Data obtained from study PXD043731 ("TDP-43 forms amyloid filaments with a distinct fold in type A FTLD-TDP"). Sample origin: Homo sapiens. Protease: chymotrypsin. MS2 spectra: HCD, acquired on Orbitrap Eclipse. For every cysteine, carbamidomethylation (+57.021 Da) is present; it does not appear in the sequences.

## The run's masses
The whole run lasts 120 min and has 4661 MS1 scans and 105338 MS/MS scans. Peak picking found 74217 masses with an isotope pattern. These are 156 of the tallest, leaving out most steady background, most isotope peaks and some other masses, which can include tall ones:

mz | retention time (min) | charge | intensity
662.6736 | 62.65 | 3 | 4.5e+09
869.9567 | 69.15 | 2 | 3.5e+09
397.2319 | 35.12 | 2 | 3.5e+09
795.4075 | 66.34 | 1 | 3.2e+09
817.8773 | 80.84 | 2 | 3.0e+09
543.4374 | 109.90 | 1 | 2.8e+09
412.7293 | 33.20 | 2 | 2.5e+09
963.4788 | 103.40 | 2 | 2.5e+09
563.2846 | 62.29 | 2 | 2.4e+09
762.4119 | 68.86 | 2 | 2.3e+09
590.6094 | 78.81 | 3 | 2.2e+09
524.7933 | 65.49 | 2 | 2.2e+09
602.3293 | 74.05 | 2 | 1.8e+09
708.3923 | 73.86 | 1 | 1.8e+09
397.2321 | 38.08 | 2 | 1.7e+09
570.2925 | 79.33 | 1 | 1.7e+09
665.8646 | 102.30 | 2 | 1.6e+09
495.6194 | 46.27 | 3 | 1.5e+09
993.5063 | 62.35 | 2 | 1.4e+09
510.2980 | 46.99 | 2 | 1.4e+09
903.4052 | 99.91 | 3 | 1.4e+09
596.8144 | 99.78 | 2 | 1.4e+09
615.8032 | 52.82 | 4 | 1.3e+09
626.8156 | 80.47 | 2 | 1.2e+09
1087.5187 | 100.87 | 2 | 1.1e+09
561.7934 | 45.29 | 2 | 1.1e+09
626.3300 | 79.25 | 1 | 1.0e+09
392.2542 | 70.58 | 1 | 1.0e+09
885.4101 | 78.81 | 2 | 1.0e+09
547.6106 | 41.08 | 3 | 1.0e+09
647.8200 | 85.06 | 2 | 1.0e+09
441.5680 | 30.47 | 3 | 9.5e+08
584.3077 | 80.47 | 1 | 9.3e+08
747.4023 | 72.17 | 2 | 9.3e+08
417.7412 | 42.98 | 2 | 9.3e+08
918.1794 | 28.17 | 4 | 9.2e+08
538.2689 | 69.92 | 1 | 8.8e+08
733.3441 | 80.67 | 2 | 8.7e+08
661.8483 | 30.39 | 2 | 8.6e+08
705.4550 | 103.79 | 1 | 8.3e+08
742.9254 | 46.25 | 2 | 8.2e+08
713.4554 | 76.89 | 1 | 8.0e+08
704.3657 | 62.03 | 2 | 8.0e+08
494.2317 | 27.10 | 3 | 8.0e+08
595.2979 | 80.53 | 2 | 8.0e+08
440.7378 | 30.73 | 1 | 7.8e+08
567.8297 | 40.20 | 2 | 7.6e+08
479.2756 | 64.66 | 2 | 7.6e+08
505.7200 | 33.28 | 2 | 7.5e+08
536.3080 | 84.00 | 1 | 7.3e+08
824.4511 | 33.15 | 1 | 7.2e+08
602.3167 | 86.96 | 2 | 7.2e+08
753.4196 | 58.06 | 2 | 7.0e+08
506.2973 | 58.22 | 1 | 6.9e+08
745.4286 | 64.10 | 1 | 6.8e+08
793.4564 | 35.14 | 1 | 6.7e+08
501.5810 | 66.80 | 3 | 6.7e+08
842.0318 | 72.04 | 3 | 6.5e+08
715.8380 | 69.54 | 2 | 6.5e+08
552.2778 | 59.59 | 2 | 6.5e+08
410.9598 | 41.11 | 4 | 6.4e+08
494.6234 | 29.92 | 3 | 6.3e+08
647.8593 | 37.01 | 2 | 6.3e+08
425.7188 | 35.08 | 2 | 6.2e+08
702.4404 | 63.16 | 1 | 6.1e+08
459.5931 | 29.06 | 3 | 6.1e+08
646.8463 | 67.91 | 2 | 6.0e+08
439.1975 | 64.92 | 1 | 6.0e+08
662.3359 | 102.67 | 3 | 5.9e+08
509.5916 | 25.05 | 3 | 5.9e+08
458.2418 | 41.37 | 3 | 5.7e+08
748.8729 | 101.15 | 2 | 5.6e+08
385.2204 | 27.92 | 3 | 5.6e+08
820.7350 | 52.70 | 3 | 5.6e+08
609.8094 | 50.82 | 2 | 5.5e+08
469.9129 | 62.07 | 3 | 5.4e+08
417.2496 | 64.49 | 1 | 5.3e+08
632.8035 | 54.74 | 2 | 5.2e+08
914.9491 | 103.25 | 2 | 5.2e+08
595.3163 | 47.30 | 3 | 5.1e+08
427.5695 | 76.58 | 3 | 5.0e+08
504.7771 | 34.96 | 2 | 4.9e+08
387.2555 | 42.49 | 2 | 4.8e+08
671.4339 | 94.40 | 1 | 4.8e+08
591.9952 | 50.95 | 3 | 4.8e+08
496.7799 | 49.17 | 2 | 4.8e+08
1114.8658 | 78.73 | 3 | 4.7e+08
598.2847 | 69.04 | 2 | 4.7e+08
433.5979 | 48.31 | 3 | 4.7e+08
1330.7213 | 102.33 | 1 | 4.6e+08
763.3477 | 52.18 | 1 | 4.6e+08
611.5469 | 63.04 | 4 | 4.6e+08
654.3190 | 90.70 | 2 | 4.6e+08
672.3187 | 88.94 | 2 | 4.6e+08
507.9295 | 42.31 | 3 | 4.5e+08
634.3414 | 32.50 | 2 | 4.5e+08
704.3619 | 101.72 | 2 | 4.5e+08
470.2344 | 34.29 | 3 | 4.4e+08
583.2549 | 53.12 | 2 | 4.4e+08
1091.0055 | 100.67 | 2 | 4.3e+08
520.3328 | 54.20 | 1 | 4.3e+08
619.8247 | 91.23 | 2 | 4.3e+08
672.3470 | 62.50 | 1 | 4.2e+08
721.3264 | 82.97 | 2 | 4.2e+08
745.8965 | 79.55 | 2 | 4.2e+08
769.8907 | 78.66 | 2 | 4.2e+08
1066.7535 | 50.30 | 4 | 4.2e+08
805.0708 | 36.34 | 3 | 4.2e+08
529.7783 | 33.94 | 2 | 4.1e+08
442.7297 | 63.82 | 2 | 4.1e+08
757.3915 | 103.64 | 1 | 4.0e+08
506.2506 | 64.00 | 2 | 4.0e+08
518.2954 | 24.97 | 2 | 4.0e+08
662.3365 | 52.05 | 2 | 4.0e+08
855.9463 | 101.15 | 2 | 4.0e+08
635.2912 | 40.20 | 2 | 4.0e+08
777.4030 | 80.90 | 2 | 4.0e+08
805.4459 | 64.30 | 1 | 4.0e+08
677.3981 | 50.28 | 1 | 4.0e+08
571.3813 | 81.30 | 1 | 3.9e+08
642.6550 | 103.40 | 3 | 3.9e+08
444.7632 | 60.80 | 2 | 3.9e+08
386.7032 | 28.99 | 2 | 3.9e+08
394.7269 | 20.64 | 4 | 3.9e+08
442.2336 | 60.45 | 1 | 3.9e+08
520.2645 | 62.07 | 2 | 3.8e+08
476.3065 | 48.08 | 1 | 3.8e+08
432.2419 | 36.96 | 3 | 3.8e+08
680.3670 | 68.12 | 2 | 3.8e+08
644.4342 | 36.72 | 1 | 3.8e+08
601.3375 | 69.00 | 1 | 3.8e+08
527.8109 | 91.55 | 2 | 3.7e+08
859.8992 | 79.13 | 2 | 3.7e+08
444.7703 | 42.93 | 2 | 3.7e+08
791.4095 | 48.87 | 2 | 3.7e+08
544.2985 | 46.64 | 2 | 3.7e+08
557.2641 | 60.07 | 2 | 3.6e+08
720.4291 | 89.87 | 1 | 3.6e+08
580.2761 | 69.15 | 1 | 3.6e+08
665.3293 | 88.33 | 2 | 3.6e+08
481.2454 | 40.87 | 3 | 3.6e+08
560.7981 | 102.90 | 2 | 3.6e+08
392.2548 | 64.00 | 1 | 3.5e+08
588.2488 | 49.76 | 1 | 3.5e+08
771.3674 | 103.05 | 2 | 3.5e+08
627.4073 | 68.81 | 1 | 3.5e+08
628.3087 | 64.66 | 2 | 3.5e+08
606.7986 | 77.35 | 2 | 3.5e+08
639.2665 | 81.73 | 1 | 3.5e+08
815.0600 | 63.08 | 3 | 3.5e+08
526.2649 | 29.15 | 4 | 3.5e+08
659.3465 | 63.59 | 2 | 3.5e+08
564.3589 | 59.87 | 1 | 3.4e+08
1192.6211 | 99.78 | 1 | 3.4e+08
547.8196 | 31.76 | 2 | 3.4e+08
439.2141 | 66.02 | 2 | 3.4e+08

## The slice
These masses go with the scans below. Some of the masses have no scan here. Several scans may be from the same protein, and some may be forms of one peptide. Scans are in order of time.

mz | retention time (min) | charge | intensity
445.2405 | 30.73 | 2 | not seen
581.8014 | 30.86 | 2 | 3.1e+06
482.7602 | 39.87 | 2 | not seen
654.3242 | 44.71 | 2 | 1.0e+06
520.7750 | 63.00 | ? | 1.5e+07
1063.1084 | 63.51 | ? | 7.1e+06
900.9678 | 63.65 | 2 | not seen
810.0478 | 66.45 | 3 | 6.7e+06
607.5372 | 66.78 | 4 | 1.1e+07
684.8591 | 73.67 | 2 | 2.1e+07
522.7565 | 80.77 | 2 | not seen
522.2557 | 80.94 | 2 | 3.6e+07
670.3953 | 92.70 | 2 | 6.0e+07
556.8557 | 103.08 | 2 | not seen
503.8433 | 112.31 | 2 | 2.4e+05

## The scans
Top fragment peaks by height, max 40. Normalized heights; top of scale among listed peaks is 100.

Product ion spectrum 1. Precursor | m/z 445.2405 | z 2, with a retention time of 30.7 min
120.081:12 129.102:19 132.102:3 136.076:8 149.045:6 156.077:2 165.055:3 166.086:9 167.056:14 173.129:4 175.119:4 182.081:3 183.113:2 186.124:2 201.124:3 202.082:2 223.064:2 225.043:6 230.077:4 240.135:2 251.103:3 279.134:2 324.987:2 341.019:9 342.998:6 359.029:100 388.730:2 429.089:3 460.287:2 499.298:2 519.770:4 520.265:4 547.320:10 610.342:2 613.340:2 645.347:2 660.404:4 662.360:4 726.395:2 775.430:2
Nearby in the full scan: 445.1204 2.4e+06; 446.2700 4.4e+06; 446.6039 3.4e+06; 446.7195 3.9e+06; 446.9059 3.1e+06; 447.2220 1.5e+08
Peptide: NDISTALR, 90%
Protein: Ras/Rap GTPase-activating protein SynGAP (SYNGAP1, Q96PV0)
Fragment matches: 175.119 -> y1 | 460.287 -> y4 | 547.320 -> y5 | 660.404 -> y6 | 775.430 -> y7 | 230.077 -> b2 | 202.082 -> a2

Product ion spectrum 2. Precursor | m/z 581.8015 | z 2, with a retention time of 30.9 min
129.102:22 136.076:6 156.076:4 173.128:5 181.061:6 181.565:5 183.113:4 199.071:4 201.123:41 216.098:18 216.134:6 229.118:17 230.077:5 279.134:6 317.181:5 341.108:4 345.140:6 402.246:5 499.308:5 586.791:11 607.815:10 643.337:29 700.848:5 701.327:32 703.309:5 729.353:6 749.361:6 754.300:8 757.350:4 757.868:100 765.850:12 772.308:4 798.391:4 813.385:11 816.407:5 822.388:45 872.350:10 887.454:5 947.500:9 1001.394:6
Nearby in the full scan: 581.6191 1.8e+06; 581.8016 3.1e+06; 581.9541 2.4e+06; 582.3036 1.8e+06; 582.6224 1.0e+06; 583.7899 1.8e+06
Peptide: SQEEQTSKIL, 60%; else another sequence or form, 40%
Protein: Ras/Rap GTPase-activating protein SynGAP (SYNGAP1, Q96PV0), if the peptide is right
Fragment matches: 947.500 -> y8 | 216.098 -> b2 | 345.140 -> b3 | 199.071 -> b2-NH3 | 772.308 -> b7-H2O

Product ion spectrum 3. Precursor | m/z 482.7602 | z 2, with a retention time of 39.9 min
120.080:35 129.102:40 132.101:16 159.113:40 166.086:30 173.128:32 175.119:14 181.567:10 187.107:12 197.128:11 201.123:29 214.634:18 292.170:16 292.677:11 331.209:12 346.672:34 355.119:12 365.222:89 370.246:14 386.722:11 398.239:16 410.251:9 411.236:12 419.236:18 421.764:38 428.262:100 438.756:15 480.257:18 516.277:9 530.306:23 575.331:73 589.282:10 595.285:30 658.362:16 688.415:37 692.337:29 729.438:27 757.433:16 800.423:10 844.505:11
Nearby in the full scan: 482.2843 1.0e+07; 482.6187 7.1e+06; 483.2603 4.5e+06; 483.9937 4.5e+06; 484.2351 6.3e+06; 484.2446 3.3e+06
Peptide: SVNKSVSML, 90%
Protein: Ras/Rap GTPase-activating protein SynGAP (SYNGAP1, Q96PV0)
Fragment matches: 132.101 -> y1 | 187.107 -> b2 | 516.277 -> b5 | 411.236 -> b4-H2O | 159.113 -> a2

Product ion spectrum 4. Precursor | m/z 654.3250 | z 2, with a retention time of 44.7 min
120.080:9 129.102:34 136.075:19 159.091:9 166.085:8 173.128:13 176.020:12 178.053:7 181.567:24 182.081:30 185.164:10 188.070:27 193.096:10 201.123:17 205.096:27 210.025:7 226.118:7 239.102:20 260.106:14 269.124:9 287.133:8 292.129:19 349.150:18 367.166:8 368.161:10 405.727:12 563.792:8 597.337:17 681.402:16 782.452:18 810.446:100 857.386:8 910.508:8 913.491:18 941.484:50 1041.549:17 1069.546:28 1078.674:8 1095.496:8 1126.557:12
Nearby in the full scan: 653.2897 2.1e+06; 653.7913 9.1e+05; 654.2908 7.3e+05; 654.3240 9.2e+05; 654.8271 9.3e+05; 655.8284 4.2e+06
Peptide: VLRGPSAEMQGY, 99%
Protein: Ras/Rap GTPase-activating protein SynGAP (SYNGAP1, Q96PV0)
Fragment matches: 182.081 -> y1 | 239.102 -> y2 | 367.166 -> y3 | 1095.496 -> y10 | 681.402 -> b7 | 810.446 -> b8 | 405.727 -> b8^2 | 941.484 -> b9 | 1069.546 -> b10 | 1126.557 -> b11 | 563.792 -> b11^2 | 349.150 -> y3-H2O | 185.164 -> a2 | 782.452 -> a8 | 913.491 -> a9 | 1041.549 -> a10 | 260.106 -> int MQ | 136.075 -> imm. Y

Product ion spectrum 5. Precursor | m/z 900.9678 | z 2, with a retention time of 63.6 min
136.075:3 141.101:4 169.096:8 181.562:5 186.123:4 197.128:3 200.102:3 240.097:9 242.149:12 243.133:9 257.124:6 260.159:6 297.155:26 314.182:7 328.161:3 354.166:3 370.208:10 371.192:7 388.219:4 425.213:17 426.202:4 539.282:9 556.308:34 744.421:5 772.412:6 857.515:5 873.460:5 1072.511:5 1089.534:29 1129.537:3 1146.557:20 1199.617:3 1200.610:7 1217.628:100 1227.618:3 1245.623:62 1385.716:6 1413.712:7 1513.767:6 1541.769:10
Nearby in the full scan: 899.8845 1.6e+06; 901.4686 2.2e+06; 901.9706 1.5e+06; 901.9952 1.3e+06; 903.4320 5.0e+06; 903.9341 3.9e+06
Peptide: RLSQMGVTTDGVPAQQL, 90%
Protein: Ras/Rap GTPase-activating protein SynGAP (SYNGAP1, Q96PV0)
Fragment matches: 260.159 -> y2 | 388.219 -> y3 | 556.308 -> y5 | 772.412 -> b7 | 873.460 -> b8 | 1089.534 -> b10 | 1146.557 -> b11 | 1245.623 -> b12 | 1413.712 -> b14 | 1541.769 -> b15 | 242.149 -> y2-H2O | 243.133 -> y2-NH3 | 370.208 -> y3-H2O | 371.192 -> y3-NH3 | 539.282 -> y5-NH3 | 1072.511 -> b10-NH3 | 1129.537 -> b11-NH3 | 1227.618 -> b12-H2O | 744.421 -> a7 | 1217.628 -> a12 | 1385.716 -> a14 | 1513.767 -> a15 | 141.101 -> int PA-CO | 169.096 -> int PA | 197.128 -> int VP | 200.102 -> int AQ | 257.124 -> int QQ | 297.155 -> int PAQ | 328.161 -> int AQQ | 425.213 -> int PAQQ

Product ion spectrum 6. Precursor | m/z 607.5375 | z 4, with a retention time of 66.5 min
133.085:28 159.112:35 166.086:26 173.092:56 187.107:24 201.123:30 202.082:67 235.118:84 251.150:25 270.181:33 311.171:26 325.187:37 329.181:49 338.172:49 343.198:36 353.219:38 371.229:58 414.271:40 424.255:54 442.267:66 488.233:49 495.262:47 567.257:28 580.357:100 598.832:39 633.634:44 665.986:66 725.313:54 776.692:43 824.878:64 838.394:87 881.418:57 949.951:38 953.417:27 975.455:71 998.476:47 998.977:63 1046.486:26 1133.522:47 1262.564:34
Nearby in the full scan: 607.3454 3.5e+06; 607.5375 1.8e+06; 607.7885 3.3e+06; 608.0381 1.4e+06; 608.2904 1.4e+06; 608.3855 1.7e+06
Peptide: VSNMPHLSADIESAHIEREEY, 99%
Protein: Ras/Rap GTPase-activating protein SynGAP (SYNGAP1, Q96PV0)
Fragment matches: 725.313 -> y5 | 838.394 -> y6 | 975.455 -> y7 | 488.233 -> y7^2 | 1046.486 -> y8 | 1133.522 -> y9 | 1262.564 -> y10 | 824.878 -> y14^2 | 881.418 -> y15^2 | 949.951 -> y16^2 | 633.634 -> y16^3 | 998.476 -> y17^2 | 665.986 -> y17^3 | 776.692 -> y20^3 | 187.107 -> b2 | 159.112 -> a2 | 201.123 -> int LS | 202.082 -> int SN | 235.118 -> int PH | 251.150 -> int HL | 998.977 -> y17^2 M+1

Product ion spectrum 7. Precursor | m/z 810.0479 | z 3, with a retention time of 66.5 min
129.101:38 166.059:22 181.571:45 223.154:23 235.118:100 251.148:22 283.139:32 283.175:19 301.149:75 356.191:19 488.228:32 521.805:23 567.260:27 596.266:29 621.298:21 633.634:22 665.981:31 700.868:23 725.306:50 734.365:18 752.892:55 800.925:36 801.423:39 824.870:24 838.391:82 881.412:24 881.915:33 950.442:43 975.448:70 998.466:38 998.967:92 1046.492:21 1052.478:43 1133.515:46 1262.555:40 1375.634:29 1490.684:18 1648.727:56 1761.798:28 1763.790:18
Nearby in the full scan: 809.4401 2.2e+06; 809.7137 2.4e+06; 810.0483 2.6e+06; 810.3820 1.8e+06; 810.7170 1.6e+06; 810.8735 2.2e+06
Peptide: VSNMPHLSADIESAHIEREEY selected as M+1, 99%
Protein: Ras/Rap GTPase-activating protein SynGAP (SYNGAP1, Q96PV0)
Fragment matches: 596.266 -> y4 | 725.306 -> y5 | 838.391 -> y6 | 975.448 -> y7 | 488.228 -> y7^2 | 1046.492 -> y8 | 1133.515 -> y9 | 567.260 -> y9^2 | 1262.555 -> y10 | 1375.634 -> y11 | 1490.684 -> y12 | 1648.727 -> y14 | 824.870 -> y14^2 | 1761.798 -> y15 | 881.412 -> y15^2 | 998.466 -> y17^2 | 301.149 -> b3 | 1052.478 -> b10 | 283.139 -> b3-H2O | 223.154 -> int HL-CO | 235.118 -> int PH | 251.148 -> int HL | 621.298 -> int PHLSAD | 881.915 -> y15^2 M+1 | 998.967 -> y17^2 M+1

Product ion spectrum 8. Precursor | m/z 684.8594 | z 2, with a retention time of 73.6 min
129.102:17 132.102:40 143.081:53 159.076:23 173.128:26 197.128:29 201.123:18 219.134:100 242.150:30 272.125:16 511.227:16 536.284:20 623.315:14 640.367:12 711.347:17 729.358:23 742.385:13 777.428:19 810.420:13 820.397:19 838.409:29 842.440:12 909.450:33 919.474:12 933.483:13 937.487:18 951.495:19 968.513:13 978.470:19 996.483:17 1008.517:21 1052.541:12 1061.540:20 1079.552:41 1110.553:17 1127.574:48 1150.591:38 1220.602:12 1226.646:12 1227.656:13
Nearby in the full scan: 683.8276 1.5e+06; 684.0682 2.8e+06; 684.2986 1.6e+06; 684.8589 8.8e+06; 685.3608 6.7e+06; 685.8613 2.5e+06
Peptide: AAVGDLLHSSQASL, 99%
Protein: Ras/Rap GTPase-activating protein SynGAP (SYNGAP1, Q96PV0)
Fragment matches: 132.102 -> y1 | 219.134 -> y2 | 729.358 -> y7 | 842.440 -> y8 | 1127.574 -> y11 | 1226.646 -> y12 | 143.081 -> b2 | 242.150 -> b3 | 640.367 -> b7 | 777.428 -> b8 | 951.495 -> b10 | 1079.552 -> b11 | 1150.591 -> b12 | 201.123 -> y2-H2O | 711.347 -> y7-H2O | 1052.541 -> y10-H2O | 1110.553 -> y11-NH3 | 933.483 -> b10-H2O | 1061.540 -> b11-H2O | 1220.602 -> b13-NH3 | 159.076 -> int AS | 272.125 -> int VGD | 1227.656 -> y12 M+1

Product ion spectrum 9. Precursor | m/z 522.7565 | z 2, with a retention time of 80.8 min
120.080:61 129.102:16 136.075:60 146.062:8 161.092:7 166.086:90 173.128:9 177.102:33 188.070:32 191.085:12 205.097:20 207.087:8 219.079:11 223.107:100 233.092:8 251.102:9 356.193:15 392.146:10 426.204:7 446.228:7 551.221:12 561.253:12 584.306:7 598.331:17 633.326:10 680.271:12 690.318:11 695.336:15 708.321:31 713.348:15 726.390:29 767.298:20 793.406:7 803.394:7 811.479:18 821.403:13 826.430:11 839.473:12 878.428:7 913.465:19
Peptide: TSKEDFLGF selected as M+1, 99%
Protein: Ras/Rap GTPase-activating protein SynGAP (SYNGAP1, Q96PV0)
Fragment matches: 166.086 -> y1 | 223.107 -> y2 | 446.228 -> b4 | 561.253 -> b5 | 708.321 -> b6 | 821.403 -> b7 | 878.428 -> b8 | 205.097 -> y2-H2O | 690.318 -> b6-H2O | 803.394 -> b7-H2O | 161.092 -> a2 | 793.406 -> a7 | 392.146 -> int EDF | 120.080 -> imm. F

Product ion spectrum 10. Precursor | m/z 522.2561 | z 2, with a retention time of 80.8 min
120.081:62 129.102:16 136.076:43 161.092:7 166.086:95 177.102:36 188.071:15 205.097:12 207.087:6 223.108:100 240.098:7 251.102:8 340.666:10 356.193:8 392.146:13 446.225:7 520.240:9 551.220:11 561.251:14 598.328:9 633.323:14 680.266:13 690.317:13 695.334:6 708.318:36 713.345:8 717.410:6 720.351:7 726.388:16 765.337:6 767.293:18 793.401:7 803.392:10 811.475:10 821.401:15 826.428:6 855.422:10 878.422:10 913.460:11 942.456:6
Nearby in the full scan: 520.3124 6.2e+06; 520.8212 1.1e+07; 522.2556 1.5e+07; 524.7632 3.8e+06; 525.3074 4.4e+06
Peptide: TSKEDFLGF, 99%
Protein: Ras/Rap GTPase-activating protein SynGAP (SYNGAP1, Q96PV0)
Fragment matches: 166.086 -> y1 | 223.108 -> y2 | 855.422 -> y7 | 942.456 -> y8 | 446.225 -> b4 | 561.251 -> b5 | 708.318 -> b6 | 821.401 -> b7 | 878.422 -> b8 | 205.097 -> y2-H2O | 690.317 -> b6-H2O | 803.392 -> b7-H2O | 161.092 -> a2 | 392.146 -> int EDF | 520.240 -> int KEDF | 120.081 -> imm. F

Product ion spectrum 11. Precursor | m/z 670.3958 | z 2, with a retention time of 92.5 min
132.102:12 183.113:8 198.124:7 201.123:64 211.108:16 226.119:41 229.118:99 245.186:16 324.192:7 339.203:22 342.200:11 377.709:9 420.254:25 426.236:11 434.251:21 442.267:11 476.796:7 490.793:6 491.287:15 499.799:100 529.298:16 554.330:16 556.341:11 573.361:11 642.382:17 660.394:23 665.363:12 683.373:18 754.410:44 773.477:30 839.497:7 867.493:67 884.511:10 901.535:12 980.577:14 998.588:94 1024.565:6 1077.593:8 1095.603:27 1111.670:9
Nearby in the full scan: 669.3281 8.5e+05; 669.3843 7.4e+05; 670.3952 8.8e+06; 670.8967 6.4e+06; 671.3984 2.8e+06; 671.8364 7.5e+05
Peptide: EVLPQLSKEALL, 99%
Protein: Ras/Rap GTPase-activating protein SynGAP (SYNGAP1, Q96PV0)
Fragment matches: 132.102 -> y1 | 245.186 -> y2 | 573.361 -> y5 | 660.394 -> y6 | 773.477 -> y7 | 901.535 -> y8 | 998.588 -> y9 | 499.799 -> y9^2 | 1111.670 -> y10 | 556.341 -> y10^2 | 229.118 -> b2 | 342.200 -> b3 | 1024.565 -> b9 | 1095.603 -> b10 | 642.382 -> y6-H2O | 884.511 -> y8-NH3 | 442.267 -> y8-H2O^2 | 980.577 -> y9-H2O | 490.793 -> y9-H2O^2 | 491.287 -> y9-NH3^2 | 211.108 -> b2-H2O | 324.192 -> b3-H2O | 1077.593 -> b10-H2O | 201.123 -> a2 | 198.124 -> int PQ-CO | 226.119 -> int PQ | 339.203 -> int LPQ | 426.236 -> int PQLS | 554.330 -> int PQLSK | 683.373 -> int PQLSKE

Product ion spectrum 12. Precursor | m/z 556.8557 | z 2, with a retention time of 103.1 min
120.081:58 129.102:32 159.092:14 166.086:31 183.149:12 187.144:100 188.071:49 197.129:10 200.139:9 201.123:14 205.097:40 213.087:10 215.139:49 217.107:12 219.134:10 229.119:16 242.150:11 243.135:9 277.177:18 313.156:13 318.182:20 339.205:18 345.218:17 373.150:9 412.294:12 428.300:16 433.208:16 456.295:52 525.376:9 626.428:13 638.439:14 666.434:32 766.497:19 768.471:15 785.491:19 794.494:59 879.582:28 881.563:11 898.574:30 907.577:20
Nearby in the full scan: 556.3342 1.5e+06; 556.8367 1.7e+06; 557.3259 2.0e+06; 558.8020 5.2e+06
Peptide: TLIAKVIQNL, 90%
Protein: Ras/Rap GTPase-activating protein SynGAP (SYNGAP1, Q96PV0) (or a close relative)
Fragment matches: 785.491 -> y7 | 898.574 -> y8 | 215.139 -> b2 | 626.428 -> b6 | 229.119 -> y2-NH3 | 768.471 -> y7-NH3 | 881.563 -> y8-NH3 | 197.129 -> b2-H2O | 187.144 -> a2 | 412.294 -> int IAKV

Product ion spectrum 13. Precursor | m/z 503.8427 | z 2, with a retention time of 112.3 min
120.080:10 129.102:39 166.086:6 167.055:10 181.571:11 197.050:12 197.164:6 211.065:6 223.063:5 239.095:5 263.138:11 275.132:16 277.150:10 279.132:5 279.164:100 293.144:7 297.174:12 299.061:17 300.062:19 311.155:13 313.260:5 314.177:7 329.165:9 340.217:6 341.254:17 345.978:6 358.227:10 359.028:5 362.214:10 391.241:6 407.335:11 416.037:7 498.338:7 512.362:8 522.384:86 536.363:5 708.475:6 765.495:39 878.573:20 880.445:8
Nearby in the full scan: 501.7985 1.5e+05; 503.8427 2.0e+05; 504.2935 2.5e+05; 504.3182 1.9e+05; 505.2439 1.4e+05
Peptide: KLGPLPRLL, 65%; else KLGPLPRIL, 25%
Protein: Ras/Rap GTPase-activating protein SynGAP (SYNGAP1, Q96PV0) (or a close relative)
Fragment matches for the first candidate: 498.338 -> y4 | 708.475 -> y6 | 765.495 -> y7 | 878.573 -> y8

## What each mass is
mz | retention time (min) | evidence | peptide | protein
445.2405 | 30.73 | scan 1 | NDISTALR | SYNGAP1
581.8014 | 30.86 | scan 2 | SQEEQTSKIL (uncertain) | SYNGAP1, if the peptide is right
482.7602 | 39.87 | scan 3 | SVNKSVSML | SYNGAP1
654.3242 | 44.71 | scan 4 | VLRGPSAEMQGY | SYNGAP1
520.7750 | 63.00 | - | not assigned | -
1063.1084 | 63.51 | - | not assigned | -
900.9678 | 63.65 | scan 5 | RLSQMGVTTDGVPAQQL | SYNGAP1
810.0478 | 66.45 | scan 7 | VSNMPHLSADIESAHIEREEY selected as M+1 | SYNGAP1
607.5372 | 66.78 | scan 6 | VSNMPHLSADIESAHIEREEY | SYNGAP1
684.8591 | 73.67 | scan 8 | AAVGDLLHSSQASL | SYNGAP1
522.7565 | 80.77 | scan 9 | TSKEDFLGF selected as M+1 | SYNGAP1
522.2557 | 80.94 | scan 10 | TSKEDFLGF | SYNGAP1
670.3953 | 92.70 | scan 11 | EVLPQLSKEALL | SYNGAP1
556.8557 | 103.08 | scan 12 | TLIAKVIQNL | SYNGAP1 (or a close relative)
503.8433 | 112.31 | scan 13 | KLGPLPRLL (I or L uncertain) | SYNGAP1 (or a close relative)

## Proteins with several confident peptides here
- Scans 1, 3, 4, 5, 6, 7, 8, 9, 10, 11, 12 and 13: 10 peptides of Ras/Rap GTPase-activating protein SynGAP (SYNGAP1, Q96PV0). These scans cover residues 624-633, 640-648, 698-726, 747-758, 836-844, 864-877, 905-921 and 1158-1178 of its 1343 residues. 2 of the peptides could also come from a close relative. Scan 2 may belong here too.